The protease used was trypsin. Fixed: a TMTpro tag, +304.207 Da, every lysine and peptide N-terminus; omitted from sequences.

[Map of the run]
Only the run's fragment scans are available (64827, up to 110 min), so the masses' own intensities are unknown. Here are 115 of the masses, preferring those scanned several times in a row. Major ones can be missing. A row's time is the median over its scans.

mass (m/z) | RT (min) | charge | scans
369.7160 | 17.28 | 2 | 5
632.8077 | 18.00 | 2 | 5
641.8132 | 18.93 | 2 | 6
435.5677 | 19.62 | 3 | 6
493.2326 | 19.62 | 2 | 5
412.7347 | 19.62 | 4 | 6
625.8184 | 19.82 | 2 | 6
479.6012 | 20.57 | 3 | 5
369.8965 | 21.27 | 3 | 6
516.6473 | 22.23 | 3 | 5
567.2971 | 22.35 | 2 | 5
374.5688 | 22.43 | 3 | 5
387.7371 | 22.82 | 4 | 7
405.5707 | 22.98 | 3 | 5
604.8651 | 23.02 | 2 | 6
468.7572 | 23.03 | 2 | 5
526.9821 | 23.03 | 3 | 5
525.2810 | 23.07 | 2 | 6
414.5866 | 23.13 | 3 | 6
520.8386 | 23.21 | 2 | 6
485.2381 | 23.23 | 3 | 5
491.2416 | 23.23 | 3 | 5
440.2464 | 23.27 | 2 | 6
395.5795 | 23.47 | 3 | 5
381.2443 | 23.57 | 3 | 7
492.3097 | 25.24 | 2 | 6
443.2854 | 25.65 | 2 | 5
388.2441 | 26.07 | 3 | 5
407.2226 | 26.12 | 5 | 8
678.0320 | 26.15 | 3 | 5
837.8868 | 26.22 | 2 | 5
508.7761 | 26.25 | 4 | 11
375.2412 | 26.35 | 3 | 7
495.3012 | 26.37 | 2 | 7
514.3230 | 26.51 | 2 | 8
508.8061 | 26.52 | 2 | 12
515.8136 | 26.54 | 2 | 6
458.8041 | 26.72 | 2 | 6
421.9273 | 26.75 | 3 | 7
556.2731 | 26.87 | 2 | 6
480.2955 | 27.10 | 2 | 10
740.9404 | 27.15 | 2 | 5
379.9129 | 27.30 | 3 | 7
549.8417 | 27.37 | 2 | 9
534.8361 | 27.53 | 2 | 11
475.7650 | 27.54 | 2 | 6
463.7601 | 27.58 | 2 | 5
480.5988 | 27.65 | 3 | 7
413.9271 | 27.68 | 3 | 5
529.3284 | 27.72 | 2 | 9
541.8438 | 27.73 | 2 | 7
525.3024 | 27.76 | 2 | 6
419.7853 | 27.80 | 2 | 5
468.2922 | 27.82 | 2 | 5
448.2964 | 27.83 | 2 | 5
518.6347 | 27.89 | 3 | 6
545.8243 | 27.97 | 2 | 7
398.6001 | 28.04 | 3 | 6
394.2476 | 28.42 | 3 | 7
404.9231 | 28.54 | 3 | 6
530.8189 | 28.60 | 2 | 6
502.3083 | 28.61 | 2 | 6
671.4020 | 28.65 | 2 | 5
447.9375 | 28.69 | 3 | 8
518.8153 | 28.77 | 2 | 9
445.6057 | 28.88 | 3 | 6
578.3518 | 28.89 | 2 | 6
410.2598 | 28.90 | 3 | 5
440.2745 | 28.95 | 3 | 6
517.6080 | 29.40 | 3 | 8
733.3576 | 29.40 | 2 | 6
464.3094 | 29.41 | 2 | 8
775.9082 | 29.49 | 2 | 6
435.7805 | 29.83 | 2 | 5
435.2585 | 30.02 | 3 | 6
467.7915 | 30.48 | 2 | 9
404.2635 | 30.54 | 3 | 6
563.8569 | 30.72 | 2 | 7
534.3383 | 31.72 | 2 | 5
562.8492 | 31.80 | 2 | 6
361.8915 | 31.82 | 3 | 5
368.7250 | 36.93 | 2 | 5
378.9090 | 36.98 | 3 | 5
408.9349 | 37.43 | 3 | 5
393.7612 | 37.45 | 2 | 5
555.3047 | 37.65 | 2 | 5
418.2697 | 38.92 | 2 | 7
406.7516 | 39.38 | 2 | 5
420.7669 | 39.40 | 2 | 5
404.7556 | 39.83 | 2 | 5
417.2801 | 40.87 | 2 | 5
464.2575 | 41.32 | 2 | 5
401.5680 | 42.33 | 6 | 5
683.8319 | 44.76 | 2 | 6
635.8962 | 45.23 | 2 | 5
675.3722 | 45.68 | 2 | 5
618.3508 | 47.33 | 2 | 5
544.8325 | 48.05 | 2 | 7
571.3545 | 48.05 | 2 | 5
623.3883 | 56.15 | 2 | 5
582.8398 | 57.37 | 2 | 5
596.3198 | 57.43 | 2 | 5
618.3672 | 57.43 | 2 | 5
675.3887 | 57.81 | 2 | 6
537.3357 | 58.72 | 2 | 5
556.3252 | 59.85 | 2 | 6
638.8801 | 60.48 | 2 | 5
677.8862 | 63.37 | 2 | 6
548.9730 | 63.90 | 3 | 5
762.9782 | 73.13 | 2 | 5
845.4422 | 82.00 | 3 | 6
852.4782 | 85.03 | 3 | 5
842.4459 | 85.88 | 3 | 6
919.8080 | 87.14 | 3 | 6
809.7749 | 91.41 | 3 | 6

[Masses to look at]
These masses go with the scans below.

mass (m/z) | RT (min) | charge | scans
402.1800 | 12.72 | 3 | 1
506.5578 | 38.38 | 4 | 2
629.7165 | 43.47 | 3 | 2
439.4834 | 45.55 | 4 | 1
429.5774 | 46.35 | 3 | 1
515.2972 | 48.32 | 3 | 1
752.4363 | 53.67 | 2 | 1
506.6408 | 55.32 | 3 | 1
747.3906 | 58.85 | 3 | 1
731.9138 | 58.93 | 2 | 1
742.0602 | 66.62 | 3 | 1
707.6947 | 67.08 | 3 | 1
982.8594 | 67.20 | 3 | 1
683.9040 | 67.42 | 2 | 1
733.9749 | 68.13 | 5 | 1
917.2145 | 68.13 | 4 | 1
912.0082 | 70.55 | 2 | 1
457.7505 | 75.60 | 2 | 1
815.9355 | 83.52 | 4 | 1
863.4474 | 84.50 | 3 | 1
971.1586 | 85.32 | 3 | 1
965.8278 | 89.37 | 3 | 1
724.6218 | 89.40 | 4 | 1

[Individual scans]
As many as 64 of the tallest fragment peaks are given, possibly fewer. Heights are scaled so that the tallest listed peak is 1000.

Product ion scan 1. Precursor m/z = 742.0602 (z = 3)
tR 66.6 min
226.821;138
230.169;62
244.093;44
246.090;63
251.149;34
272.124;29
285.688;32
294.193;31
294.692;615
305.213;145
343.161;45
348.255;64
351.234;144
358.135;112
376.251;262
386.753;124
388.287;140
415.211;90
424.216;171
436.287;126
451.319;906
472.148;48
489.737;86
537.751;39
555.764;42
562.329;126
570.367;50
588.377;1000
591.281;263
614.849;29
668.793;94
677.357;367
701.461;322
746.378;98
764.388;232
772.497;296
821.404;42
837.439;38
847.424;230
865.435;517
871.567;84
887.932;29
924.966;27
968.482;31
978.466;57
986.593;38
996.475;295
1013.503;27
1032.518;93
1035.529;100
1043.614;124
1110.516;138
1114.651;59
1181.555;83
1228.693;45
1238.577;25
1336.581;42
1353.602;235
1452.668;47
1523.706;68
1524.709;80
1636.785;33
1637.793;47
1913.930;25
Assigned peaks:
int. AGD: 244.093
int. MN: 246.090
int. LH: 251.149
int. GDV: 272.124
y2²⁺: 294.692
intact tag: 305.213
int. AGDV: 343.161
a1: 348.255
y3²⁺: 351.234
int. NAGD: 358.135
b1: 376.251
y4²⁺: 386.753
y5²⁺: 436.287
y1: 451.319
b2: 562.329
y2-H2O: 570.367
y2: 588.377
y9²⁺: 614.849
b3: 677.357
y3: 701.461
b4-H2O: 746.378
b4: 764.388
y4: 772.497
a5: 837.439
b5-H2O: 847.424
b5: 865.435
y5: 871.567
y14²⁺: 924.966
a6: 968.482
b6-H2O: 978.466
y6: 986.593
b6: 996.475
y7: 1043.614
b7: 1110.516
y8: 1114.651
b8: 1181.555
y9: 1228.693
b9: 1238.577
b10-NH3: 1336.581
b10: 1353.602
b11: 1452.668
b12: 1523.706
b12 iso1: 1524.709
b13: 1636.785
b13 iso1: 1637.793
ID: AWDSTMNAGDVALHK (99%)

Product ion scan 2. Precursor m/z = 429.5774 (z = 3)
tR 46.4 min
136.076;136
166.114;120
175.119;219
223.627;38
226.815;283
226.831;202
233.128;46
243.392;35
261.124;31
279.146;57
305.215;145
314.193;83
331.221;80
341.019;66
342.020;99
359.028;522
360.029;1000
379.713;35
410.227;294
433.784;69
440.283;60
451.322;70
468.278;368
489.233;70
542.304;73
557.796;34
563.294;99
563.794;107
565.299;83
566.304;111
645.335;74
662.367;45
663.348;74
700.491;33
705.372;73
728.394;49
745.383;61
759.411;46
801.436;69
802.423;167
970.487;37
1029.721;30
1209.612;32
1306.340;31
Assigned peaks:
immonium Y: 136.076
y2²⁺: 166.114
y1: 175.119
y3²⁺: 223.627
intact tag: 305.215
y2-NH3: 314.193
y2: 331.221
y6²⁺: 410.227
a1: 440.283
b1: 468.278
int. PYLD: 489.233
y4-NH3: 542.304
int. PYLDR: 645.335
y5-NH3: 705.372
b3: 728.394
y6-H2O: 801.436
y6-NH3: 802.423
ID: YPYLDRR (95%)

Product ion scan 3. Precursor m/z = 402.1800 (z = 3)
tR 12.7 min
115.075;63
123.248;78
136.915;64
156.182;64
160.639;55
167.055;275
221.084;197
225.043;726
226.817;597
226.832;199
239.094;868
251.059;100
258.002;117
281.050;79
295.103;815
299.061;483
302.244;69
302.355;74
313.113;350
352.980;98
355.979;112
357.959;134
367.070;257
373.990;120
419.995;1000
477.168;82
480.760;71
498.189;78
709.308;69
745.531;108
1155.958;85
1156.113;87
Assigned peaks: no assignments
ID: no confident match

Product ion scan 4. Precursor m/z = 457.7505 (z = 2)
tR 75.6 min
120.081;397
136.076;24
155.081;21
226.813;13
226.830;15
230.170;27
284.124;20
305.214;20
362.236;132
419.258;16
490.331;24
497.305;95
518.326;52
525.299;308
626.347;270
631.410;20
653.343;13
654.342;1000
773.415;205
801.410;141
Assigned peaks: no assignments
ID: no peptide assigned

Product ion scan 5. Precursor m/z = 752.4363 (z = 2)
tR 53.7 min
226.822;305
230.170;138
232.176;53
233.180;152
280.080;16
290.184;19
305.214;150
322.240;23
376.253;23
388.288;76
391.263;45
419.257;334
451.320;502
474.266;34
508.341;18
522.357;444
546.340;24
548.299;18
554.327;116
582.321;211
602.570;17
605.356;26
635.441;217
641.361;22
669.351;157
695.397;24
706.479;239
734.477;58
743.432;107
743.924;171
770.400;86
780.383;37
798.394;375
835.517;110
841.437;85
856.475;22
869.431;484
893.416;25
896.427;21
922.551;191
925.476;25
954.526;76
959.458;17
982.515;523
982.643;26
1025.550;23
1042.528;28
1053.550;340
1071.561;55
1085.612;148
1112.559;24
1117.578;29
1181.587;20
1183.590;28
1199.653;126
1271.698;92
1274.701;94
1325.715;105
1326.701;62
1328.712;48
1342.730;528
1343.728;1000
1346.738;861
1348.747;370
Assigned peaks:
intact tag: 305.214
a1: 391.263
b1: 419.257
y1: 451.320
y2: 522.357
a2: 554.327
b2: 582.321
y3: 635.441
a3: 641.361
b3: 669.351
y4: 706.479
parent-H2O²⁺: 743.432
parent-NH3²⁺: 743.924
a4: 770.400
b4-H2O: 780.383
b4: 798.394
y5: 835.517
a5: 841.437
b5: 869.431
y6: 922.551
a6: 954.526
b6: 982.515
a7: 1025.550
b7: 1053.550
y7: 1085.612
ID: NYSEALAK (99%)

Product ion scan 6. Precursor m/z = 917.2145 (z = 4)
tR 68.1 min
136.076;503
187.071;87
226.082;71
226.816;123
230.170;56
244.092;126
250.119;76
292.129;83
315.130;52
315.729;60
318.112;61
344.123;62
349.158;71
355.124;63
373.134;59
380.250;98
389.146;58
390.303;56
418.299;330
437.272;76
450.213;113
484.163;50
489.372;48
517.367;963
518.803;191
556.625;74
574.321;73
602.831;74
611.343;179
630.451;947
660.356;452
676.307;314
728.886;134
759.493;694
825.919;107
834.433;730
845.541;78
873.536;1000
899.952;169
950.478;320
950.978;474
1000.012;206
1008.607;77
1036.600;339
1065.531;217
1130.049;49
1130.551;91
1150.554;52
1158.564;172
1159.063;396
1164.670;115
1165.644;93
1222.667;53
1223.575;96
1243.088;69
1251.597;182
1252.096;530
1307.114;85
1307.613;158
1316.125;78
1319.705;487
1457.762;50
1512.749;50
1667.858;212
Assigned peaks:
immonium Y: 136.076
int. GE: 187.071
int. EN-H2O: 226.082
int. EN: 244.092
int. YQ: 292.129
int. QGE: 315.130
int. GEM: 318.112
int. GEGE: 373.134
a1: 390.303
b1: 418.299
y4: 450.213
a2: 489.372
b2: 517.367
y12³⁺: 556.625
b3: 630.451
y9²⁺: 660.356
y6: 676.307
y10²⁺: 728.886
b4: 759.493
y12-NH3²⁺: 825.919
y12²⁺: 834.433
a5: 845.541
b5: 873.536
y13²⁺: 899.952
y14²⁺: 950.478
y14²⁺ iso1: 950.978
y15²⁺: 1000.012
a6: 1008.607
b6: 1036.600
y16²⁺: 1065.531
y17²⁺: 1130.049
y17²⁺ iso1: 1130.551
y18²⁺: 1158.564
y18²⁺ iso1: 1159.063
y20-NH3²⁺: 1243.088
y20²⁺: 1251.597
y20²⁺ iso1: 1252.096
y21-NH3²⁺: 1307.114
y21-NH3²⁺ iso1: 1307.613
y9: 1319.705
ID: LVIENYQGEGEMVTMPNHPNKPEMGSR (99%)

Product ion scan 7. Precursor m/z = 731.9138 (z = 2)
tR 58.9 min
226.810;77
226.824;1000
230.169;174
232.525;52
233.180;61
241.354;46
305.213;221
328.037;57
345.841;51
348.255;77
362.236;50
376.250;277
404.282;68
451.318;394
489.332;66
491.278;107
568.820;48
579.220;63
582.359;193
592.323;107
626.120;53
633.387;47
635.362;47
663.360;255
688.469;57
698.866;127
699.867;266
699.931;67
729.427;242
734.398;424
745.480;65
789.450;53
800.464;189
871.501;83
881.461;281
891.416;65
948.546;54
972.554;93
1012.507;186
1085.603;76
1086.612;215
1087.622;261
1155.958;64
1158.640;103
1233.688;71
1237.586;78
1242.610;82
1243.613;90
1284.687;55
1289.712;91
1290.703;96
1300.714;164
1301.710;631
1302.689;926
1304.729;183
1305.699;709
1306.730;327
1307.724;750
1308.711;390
Assigned peaks:
intact tag: 305.213
b1: 362.236
y1: 451.318
b2: 491.278
y2: 582.359
b3: 592.323
b4: 663.360
y3: 729.427
b5: 734.398
y4: 800.464
y5: 871.501
b6: 881.461
y6: 972.554
b7: 1012.507
ID: GETAAFMK (99%)

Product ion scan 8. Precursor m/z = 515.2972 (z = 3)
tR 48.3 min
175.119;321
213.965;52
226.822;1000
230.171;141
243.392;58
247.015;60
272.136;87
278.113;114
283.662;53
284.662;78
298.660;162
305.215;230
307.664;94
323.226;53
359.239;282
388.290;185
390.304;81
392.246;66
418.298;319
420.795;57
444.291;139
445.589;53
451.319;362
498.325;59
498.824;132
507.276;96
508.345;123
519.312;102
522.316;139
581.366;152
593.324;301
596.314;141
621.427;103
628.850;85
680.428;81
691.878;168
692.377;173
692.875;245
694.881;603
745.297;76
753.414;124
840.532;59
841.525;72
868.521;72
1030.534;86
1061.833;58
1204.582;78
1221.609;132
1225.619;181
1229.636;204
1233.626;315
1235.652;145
Assigned peaks:
y1: 175.119
intact tag: 305.215
y3: 359.239
b1: 392.246
b2: 507.276
y6²⁺: 519.312
b5²⁺: 593.324
b6²⁺: 628.850
ID: SDMKDALR (65%); or another sequence or form (35%)

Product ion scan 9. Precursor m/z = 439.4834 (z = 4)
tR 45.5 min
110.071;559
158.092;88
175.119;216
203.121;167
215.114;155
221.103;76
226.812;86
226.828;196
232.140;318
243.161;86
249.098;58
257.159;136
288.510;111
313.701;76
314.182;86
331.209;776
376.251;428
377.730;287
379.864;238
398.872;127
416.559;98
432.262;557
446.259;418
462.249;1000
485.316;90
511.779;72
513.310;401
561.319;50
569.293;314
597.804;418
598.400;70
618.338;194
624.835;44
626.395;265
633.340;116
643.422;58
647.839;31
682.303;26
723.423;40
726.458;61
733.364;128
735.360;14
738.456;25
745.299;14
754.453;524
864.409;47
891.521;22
Assigned peaks:
immonium H: 110.071
y1-NH3: 158.092
y1: 175.119
y2-NH3: 215.114
y2: 232.140
b2²⁺: 257.159
b3²⁺: 313.701
y3-NH3: 314.182
y3: 331.209
b1: 376.251
b4²⁺: 377.730
b7³⁺: 379.864
b8³⁺: 398.872
b5²⁺: 446.259
y4: 462.249
a2: 485.316
b6²⁺: 511.779
b2: 513.310
y5: 561.319
b7²⁺: 569.293
b8²⁺: 597.804
a3: 598.400
y6: 618.338
b3: 626.395
a4: 726.458
y7: 733.364
b4: 754.453
y8: 864.409
ID: AHLQHMDGVMVGR (99%)

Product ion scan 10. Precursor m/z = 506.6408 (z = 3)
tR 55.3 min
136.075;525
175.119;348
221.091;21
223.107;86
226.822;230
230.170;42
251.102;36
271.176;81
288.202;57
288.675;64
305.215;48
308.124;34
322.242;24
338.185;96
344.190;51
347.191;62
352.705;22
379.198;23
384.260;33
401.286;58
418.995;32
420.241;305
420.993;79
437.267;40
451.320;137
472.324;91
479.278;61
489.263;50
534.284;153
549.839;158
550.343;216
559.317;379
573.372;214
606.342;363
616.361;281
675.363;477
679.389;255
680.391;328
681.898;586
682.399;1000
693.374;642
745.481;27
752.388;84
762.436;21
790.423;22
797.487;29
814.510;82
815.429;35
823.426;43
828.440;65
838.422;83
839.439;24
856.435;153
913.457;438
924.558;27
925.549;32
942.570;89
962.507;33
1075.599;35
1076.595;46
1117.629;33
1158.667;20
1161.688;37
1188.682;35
Assigned peaks:
y1: 175.119
y2-NH3: 271.176
y2: 288.202
b2²⁺: 288.675
intact tag: 305.215
b3-NH3²⁺: 344.190
b3²⁺: 352.705
y3-NH3: 384.260
y3: 401.286
b1: 420.241
y4: 472.324
y9²⁺: 549.839
y9²⁺ iso1: 550.343
b7²⁺: 559.317
y5: 573.372
y7-NH3: 797.487
y7: 814.510
b4-NH3: 815.429
y8-H2O: 924.558
y8-NH3: 925.549
y8: 942.570
b7: 1117.629
ID: DRQQLTALIR (99%)

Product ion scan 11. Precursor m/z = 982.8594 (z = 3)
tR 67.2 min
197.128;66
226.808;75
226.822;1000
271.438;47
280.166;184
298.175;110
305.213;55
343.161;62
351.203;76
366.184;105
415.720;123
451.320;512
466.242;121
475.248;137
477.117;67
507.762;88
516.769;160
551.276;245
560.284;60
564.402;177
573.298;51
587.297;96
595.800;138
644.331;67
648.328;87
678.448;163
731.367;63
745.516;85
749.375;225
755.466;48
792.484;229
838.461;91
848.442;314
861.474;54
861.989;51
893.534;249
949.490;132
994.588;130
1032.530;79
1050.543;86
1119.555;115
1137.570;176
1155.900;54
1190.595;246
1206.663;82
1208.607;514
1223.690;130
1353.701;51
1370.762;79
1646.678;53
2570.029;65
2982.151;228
Assigned peaks:
int. PV: 197.128
int. PVT-H2O: 280.166
int. PVT: 298.175
intact tag: 305.213
y1: 451.320
y2: 564.402
b3: 648.328
y3: 678.448
b4-H2O: 731.367
b4: 749.375
y4: 792.484
b5: 848.442
y14-NH3²⁺: 861.474
y5: 893.534
b6: 949.490
y6: 994.588
b7-H2O: 1032.530
b7: 1050.543
b8-H2O: 1119.555
b8: 1137.570
b9-H2O: 1190.595
y9-NH3: 1206.663
b9: 1208.607
y9: 1223.690
y10: 1370.762
ID: NNDTVTTSAPVTAFGATTTNNIK (99%)

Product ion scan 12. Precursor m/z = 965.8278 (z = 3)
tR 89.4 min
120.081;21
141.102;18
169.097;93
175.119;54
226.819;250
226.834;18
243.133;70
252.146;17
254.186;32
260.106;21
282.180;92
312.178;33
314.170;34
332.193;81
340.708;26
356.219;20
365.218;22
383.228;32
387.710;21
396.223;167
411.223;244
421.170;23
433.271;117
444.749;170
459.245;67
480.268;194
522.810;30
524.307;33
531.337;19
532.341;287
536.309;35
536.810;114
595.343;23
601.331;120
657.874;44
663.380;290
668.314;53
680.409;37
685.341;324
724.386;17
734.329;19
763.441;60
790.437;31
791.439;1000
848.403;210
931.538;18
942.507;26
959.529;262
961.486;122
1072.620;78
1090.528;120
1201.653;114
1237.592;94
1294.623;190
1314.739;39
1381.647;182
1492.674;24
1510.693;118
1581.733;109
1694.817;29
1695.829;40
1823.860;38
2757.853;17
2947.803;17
Assigned peaks:
immonium F: 120.081
int. PA-CO: 141.102
int. PA: 169.097
y1: 175.119
int. IE: 243.133
int. MQ: 260.106
int. PAI: 282.180
y2: 312.178
int. AIE: 314.170
int. IEL: 356.219
int. PAIE: 411.223
int. ESGF: 421.170
b1: 433.271
y3: 459.245
int. PAIEL: 524.307
b2: 532.341
int. PAIELA: 595.343
b3: 663.380
y5-NH3: 668.314
y5: 685.341
a4: 763.441
b4: 791.439
y6: 848.403
a6: 931.538
b6-NH3: 942.507
b6: 959.529
y7: 961.486
b7: 1072.620
y8: 1090.528
b8: 1201.653
y9: 1237.592
y10: 1294.623
b9: 1314.739
y11: 1381.647
y12-H2O: 1492.674
y12: 1510.693
y13: 1581.733
y14: 1694.817
y14 iso1: 1695.829
y15: 1823.860
ID: QVMQPAIELAESGFEIYPEFHR (99%)

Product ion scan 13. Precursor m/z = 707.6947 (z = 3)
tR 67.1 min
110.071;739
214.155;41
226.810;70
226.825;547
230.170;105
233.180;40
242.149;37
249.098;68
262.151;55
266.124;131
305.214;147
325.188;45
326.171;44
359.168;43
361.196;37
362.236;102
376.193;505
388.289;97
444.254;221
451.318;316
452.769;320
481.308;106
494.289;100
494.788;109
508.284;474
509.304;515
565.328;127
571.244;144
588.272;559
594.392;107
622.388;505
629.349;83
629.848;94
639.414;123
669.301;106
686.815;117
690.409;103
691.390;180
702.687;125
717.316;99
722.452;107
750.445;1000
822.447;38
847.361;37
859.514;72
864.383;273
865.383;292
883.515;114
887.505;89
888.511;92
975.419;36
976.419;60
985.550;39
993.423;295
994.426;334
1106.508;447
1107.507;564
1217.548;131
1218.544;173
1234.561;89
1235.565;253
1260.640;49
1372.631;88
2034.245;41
Assigned peaks:
immonium H: 110.071
int. LQ-CO: 214.155
int. LQ: 242.149
y2: 262.151
int. QH: 266.124
intact tag: 305.214
b1: 362.236
y3: 376.193
b5²⁺: 444.254
a2: 481.308
b6²⁺: 508.284
b2: 509.304
y5-NH3: 571.244
y5: 588.272
a3: 594.392
b3: 622.388
b8²⁺: 629.349
b8²⁺ iso1: 629.848
y6: 717.316
a4: 722.452
b4: 750.445
y7-NH3: 847.361
a5: 859.514
y7: 864.383
y7 iso1: 865.383
b5: 887.505
b5 iso1: 888.511
y8-H2O: 975.419
y8: 993.423
y8 iso1: 994.426
y9: 1106.508
y9 iso1: 1107.507
y10-NH3: 1217.548
y10-NH3 iso1: 1218.544
y10: 1234.561
ID: GFLQHQLEFEPDNSR (99%)

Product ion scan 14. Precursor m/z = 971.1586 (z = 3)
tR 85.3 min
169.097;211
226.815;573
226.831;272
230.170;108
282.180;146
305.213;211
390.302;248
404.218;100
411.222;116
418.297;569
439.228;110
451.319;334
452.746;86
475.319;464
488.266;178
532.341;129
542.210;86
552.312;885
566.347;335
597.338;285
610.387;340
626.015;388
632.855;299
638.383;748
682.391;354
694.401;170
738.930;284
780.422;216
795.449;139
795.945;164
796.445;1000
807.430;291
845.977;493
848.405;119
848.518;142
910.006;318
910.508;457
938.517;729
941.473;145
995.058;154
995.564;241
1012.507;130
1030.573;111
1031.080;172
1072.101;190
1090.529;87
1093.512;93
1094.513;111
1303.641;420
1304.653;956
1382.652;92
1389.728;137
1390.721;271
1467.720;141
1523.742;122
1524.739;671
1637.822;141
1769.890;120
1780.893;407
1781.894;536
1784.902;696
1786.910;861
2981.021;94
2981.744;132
Against scan 12, the neutral mass is about 15.99 Da heavier. The peaks in common include that scan's b2, y6 and y8. Moved by the same mass: scan 12's b4 to 807.430.
Assigned peaks:
intact tag: 305.213
b2: 532.341
b4: 807.430
y6: 848.405
y8: 1090.529
ID: QVM[+15.9949]QPAIELAESGFEIYPEFHR (60%); or another sequence or form (40%)

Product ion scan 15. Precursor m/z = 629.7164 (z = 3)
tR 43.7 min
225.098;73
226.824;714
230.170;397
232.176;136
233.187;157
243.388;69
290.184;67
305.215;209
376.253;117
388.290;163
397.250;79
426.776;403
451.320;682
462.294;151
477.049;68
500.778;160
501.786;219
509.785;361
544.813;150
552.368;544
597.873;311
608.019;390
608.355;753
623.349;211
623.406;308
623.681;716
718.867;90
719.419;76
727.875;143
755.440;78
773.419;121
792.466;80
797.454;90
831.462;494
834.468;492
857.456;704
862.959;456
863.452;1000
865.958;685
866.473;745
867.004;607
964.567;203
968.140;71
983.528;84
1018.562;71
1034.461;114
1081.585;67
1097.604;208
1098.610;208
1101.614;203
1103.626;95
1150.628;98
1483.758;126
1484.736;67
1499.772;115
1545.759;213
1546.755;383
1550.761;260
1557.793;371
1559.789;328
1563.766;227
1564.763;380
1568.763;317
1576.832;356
Assigned peaks:
intact tag: 305.215
b2²⁺: 426.776
y1: 451.320
b3²⁺: 462.294
y2: 552.368
y6: 964.567
y8: 1150.628
ID: KDAPSEVTK (65%); or another sequence or form (35%)

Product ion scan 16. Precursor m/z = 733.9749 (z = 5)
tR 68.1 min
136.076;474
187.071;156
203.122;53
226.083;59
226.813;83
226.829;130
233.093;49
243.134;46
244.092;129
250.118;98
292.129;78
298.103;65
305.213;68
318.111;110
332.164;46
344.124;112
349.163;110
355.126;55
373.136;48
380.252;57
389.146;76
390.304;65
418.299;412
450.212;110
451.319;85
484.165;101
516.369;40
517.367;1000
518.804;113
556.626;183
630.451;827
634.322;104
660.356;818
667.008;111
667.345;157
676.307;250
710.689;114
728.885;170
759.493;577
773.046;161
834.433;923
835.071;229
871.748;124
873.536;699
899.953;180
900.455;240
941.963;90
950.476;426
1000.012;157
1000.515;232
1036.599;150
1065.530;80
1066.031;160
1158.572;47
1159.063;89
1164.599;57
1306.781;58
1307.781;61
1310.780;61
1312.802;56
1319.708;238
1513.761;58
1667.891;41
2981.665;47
The same neutral mass as scan 6, in a different charge state and at about the same time. The peaks in common include that scan's y10²⁺, y12²⁺, y12³⁺, y13²⁺, y14²⁺, y15²⁺, y16²⁺ and y18²⁺.
Assigned peaks:
immonium Y: 136.076
int. GE: 187.071
int. EN-H2O: 226.083
int. IE: 243.134
int. EN: 244.092
int. YQ: 292.129
intact tag: 305.213
int. GEM: 318.111
int. MVT: 332.164
int. PNH: 349.163
int. GEGE: 373.136
a1: 390.304
b1: 418.299
y4: 450.212
b2: 517.367
y12³⁺: 556.626
b3: 630.451
y9²⁺: 660.356
y15³⁺: 667.008
y15³⁺ iso1: 667.345
y6: 676.307
y16³⁺: 710.689
y10²⁺: 728.885
b4: 759.493
y12²⁺: 834.433
b5: 873.536
y13²⁺: 899.953
y13²⁺ iso1: 900.455
y14-NH3²⁺: 941.963
y14²⁺: 950.476
y15²⁺: 1000.012
y15²⁺ iso1: 1000.515
b6: 1036.599
y16²⁺: 1065.530
y16²⁺ iso1: 1066.031
y18²⁺: 1158.572
y9: 1319.708
ID: LVIENYQGEGEMVTMPNHPNKPEMGSR (99%)

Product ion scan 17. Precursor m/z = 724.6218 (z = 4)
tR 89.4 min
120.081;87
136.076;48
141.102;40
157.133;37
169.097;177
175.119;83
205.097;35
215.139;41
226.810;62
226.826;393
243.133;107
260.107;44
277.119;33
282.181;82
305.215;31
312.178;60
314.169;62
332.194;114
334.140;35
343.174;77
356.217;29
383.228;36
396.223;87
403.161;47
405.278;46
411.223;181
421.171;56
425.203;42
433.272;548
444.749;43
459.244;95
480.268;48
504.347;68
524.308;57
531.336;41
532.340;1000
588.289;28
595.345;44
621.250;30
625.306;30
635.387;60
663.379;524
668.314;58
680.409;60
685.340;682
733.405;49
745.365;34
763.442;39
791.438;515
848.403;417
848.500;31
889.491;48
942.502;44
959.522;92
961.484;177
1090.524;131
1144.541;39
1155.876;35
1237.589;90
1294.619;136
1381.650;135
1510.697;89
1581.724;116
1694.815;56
Same neutral mass as scan 12, in a different charge state and at about the same time. Shared peaks include scan 12's y7, y8, y9, y10, y11, y12, y13 and y14.
Assigned peaks:
immonium F: 120.081
immonium Y: 136.076
int. PA-CO: 141.102
int. PA: 169.097
y1: 175.119
int. GF: 205.097
int. IE-CO: 215.139
int. IE: 243.133
int. MQ: 260.107
int. FE: 277.119
int. PAI: 282.181
intact tag: 305.215
y2: 312.178
int. AIE: 314.169
int. GFE: 334.140
y5²⁺: 343.174
int. IEL: 356.217
a1: 405.278
int. PAIE: 411.223
int. ESGF: 421.171
b1: 433.272
y3: 459.244
a2: 504.347
int. PAIEL: 524.308
b2: 532.340
y4: 588.289
int. PAIELA: 595.345
a3: 635.387
b3: 663.379
y5-NH3: 668.314
y5: 685.340
a4: 763.442
b4: 791.438
y6: 848.403
b6-NH3: 942.502
b6: 959.522
y7: 961.484
y8: 1090.524
y9: 1237.589
y10: 1294.619
y11: 1381.650
y12: 1510.697
y13: 1581.724
y14: 1694.815
ID: QVMQPAIELAESGFEIYPEFHR (99%)

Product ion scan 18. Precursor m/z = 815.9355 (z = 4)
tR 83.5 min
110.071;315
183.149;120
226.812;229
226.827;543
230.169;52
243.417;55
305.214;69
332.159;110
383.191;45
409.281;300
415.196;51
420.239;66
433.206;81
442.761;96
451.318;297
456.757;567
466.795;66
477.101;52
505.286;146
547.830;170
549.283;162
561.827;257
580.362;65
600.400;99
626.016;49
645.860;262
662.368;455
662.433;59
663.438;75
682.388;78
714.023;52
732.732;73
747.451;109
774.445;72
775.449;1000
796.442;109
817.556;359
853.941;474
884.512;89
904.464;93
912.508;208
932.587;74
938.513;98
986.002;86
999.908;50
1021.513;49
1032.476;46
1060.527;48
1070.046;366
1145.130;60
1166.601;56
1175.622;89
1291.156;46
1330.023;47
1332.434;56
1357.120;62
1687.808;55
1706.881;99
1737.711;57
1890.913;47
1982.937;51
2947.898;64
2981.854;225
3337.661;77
Assigned peaks:
immonium H: 110.071
intact tag: 305.214
int. PAY: 332.159
y4²⁺: 409.281
b1: 420.239
int. PAYT: 433.206
y1: 451.318
b5²⁺: 456.757
y5²⁺: 466.795
b6²⁺: 505.286
b2: 549.283
b7²⁺: 561.827
b3: 662.368
a4: 747.451
b4: 775.449
y4: 817.556
y12²⁺: 853.941
a5: 884.512
y13²⁺: 904.464
b5: 912.508
y5: 932.587
b15²⁺: 986.002
y15²⁺: 1021.513
y16²⁺: 1070.046
y18-NH3²⁺: 1166.601
y12: 1706.881
ID: DEIIHPLPAYTPGFDGWDDPLRK (99%)

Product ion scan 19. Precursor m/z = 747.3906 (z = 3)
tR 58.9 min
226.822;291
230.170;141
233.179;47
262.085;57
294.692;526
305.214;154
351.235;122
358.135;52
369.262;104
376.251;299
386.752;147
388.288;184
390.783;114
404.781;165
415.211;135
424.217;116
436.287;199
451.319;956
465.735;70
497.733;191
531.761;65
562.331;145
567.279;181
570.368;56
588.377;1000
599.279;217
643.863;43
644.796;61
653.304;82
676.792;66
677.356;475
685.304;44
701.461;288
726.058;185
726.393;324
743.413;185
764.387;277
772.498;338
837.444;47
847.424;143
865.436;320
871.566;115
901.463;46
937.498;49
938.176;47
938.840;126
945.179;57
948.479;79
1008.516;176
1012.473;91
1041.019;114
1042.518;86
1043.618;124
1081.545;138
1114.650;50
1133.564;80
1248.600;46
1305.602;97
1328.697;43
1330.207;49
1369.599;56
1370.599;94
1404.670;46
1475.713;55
Compared with scan 1, this peptide measures about 15.99 Da heavier. Shared peaks include that scan's y3, y3²⁺, y4, y4²⁺, y5, y5²⁺, y7 and y8. Shifted by that mass: that scan's b6 to 1012.473, b10 to 1369.599.
Assigned peaks:
int. M[+15.9949]N: 262.085
y2²⁺: 294.692
intact tag: 305.214
y3²⁺: 351.235
int. NAGD: 358.135
b1: 376.251
y4²⁺: 386.752
y5²⁺: 436.287
y1: 451.319
b2: 562.331
y2-H2O: 570.368
y2: 588.377
b3: 677.356
y3: 701.461
parent-CH4SO³⁺: 726.058
parent-CH4SO³⁺ iso1: 726.393
b4: 764.387
y4: 772.498
a5: 837.444
b5-H2O: 847.424
b5: 865.436
y5: 871.566
b6-CH4SO: 948.479
b6: 1012.473
y7: 1043.618
y8: 1114.650
b10-CH4SO: 1305.602
b10: 1369.599
b10 iso1: 1370.599
b11-CH4SO: 1404.670
b12-CH4SO: 1475.713
ID: AWDSTM[+15.9949]NAGDVALHK (99%)

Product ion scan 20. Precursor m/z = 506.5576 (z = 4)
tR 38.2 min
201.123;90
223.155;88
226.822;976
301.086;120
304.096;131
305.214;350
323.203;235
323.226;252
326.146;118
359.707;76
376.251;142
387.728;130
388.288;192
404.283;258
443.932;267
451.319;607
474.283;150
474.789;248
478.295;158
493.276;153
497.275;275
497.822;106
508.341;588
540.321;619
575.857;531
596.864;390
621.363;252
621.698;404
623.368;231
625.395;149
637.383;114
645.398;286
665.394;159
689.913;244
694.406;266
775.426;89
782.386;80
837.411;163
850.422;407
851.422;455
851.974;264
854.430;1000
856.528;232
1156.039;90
Assigned peaks:
intact tag: 305.214
y3²⁺: 323.203
y4²⁺: 387.728
b1: 404.283
y1: 451.319
y2: 508.341
b5²⁺: 575.857
b6²⁺: 625.395
y3: 645.398
b7²⁺: 689.913
ID: VQEGKVEHGK (99%)

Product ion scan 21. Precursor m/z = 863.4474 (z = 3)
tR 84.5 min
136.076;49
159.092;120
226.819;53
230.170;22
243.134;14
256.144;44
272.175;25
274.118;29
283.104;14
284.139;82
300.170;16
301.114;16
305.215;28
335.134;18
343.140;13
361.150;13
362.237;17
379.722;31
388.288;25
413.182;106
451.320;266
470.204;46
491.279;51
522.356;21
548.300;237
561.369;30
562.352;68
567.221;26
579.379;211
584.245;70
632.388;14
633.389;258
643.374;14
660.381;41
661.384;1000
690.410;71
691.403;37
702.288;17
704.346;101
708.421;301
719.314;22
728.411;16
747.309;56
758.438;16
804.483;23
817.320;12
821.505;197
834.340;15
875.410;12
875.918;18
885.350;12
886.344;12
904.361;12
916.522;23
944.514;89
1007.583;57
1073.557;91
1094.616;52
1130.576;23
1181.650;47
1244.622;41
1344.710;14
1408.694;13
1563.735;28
Assigned peaks:
immonium Y: 136.076
immonium W: 159.092
int. LE: 243.134
int. PW-CO: 256.144
int. WL-CO: 272.175
int. SW: 274.118
int. EGN-H2O: 283.104
int. PW: 284.139
int. WL: 300.170
int. EGN: 301.114
intact tag: 305.215
int. GNY: 335.134
int. SSW-H2O: 343.140
int. SSW: 361.150
b1: 362.237
int. PWE: 413.182
y1: 451.320
int. PWEG: 470.204
b2: 491.279
b3: 548.300
y2-H2O: 561.369
y2-NH3: 562.352
y2: 579.379
int. PWEGN: 584.245
a4: 633.389
b4-H2O: 643.374
b4: 661.384
y3-H2O: 690.410
y3: 708.421
int. PWEGNY: 747.309
b5: 758.438
y4-NH3: 804.483
y4: 821.505
a6: 916.522
b6: 944.514
y5: 1007.583
b7: 1073.557
y6: 1094.616
b8: 1130.576
y7: 1181.650
b9: 1244.622
y8: 1344.710
b12-H2O: 1563.735
ID: GEGIPWEGNYSSWLEQK (99%)

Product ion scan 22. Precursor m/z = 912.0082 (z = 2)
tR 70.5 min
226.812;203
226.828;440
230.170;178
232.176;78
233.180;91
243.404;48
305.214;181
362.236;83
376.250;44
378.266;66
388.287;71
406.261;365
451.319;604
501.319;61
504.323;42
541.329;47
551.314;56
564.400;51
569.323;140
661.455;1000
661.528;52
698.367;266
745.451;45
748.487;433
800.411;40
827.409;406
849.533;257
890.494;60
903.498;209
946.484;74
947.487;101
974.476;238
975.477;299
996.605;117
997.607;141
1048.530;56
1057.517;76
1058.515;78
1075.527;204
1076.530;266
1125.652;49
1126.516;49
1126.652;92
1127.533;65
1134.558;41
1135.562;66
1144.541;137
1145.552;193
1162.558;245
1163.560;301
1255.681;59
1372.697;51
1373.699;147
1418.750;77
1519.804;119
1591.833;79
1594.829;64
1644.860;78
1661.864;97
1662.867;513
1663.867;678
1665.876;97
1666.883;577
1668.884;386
Assigned peaks:
intact tag: 305.214
a1: 378.266
b1: 406.261
y1: 451.319
a2: 541.329
b2-H2O: 551.314
y2: 564.400
b2: 569.323
y3: 661.455
b3: 698.367
y4: 748.487
b4: 827.409
y5: 849.533
parent-NH3²⁺: 903.498
a5: 946.484
b5: 974.476
y6: 996.605
y6 iso1: 997.607
b6-H2O: 1057.517
b6-H2O iso1: 1058.515
b6: 1075.527
b6 iso1: 1076.530
y7: 1125.652
a7: 1134.558
b7-H2O: 1144.541
b7-H2O iso1: 1145.552
b7: 1162.558
b7 iso1: 1163.560
b9: 1372.697
ID: TYEEFTSPLK (99%)

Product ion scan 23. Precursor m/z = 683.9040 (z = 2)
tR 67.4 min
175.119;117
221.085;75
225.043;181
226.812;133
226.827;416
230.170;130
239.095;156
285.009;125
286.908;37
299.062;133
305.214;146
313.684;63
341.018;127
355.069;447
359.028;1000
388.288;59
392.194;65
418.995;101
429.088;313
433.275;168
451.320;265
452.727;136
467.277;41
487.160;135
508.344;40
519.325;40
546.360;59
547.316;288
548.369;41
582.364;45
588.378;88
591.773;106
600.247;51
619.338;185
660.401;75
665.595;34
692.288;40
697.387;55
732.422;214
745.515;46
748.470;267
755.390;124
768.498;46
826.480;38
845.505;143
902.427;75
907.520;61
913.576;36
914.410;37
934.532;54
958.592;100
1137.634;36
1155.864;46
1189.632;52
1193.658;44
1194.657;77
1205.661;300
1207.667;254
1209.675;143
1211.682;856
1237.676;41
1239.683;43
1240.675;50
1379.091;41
Assigned peaks:
y1: 175.119
intact tag: 305.214
y3-NH3: 392.194
b1: 433.275
b3: 619.338
b4: 732.422
y6: 748.470
b5: 845.505
y8: 934.532
b6: 958.592
ID: QADLILYAR (90%)

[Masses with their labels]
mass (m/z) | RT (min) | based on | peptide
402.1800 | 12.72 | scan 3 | unlabelled
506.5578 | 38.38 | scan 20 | VQEGKVEHGK
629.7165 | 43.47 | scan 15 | KDAPSEVTK (uncertain)
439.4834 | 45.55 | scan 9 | AHLQHMDGVMVGR
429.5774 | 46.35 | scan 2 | YPYLDRR
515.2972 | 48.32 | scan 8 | SDMKDALR (uncertain)
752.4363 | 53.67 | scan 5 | NYSEALAK
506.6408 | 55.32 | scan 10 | DRQQLTALIR
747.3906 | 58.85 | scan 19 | AWDSTM[+15.9949]NAGDVALHK
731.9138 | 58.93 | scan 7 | GETAAFMK
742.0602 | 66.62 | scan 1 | AWDSTMNAGDVALHK
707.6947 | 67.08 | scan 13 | GFLQHQLEFEPDNSR
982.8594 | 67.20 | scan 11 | NNDTVTTSAPVTAFGATTTNNIK
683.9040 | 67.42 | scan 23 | QADLILYAR
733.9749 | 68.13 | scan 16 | LVIENYQGEGEMVTMPNHPNKPEMGSR
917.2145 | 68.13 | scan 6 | LVIENYQGEGEMVTMPNHPNKPEMGSR
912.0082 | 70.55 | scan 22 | TYEEFTSPLK
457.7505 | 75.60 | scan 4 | unlabelled
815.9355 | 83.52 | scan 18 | DEIIHPLPAYTPGFDGWDDPLRK
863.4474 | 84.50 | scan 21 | GEGIPWEGNYSSWLEQK
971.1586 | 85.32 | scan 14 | QVM[+15.9949]QPAIELAESGFEIYPEFHR (uncertain)
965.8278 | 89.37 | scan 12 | QVMQPAIELAESGFEIYPEFHR
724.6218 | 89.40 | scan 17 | QVMQPAIELAESGFEIYPEFHR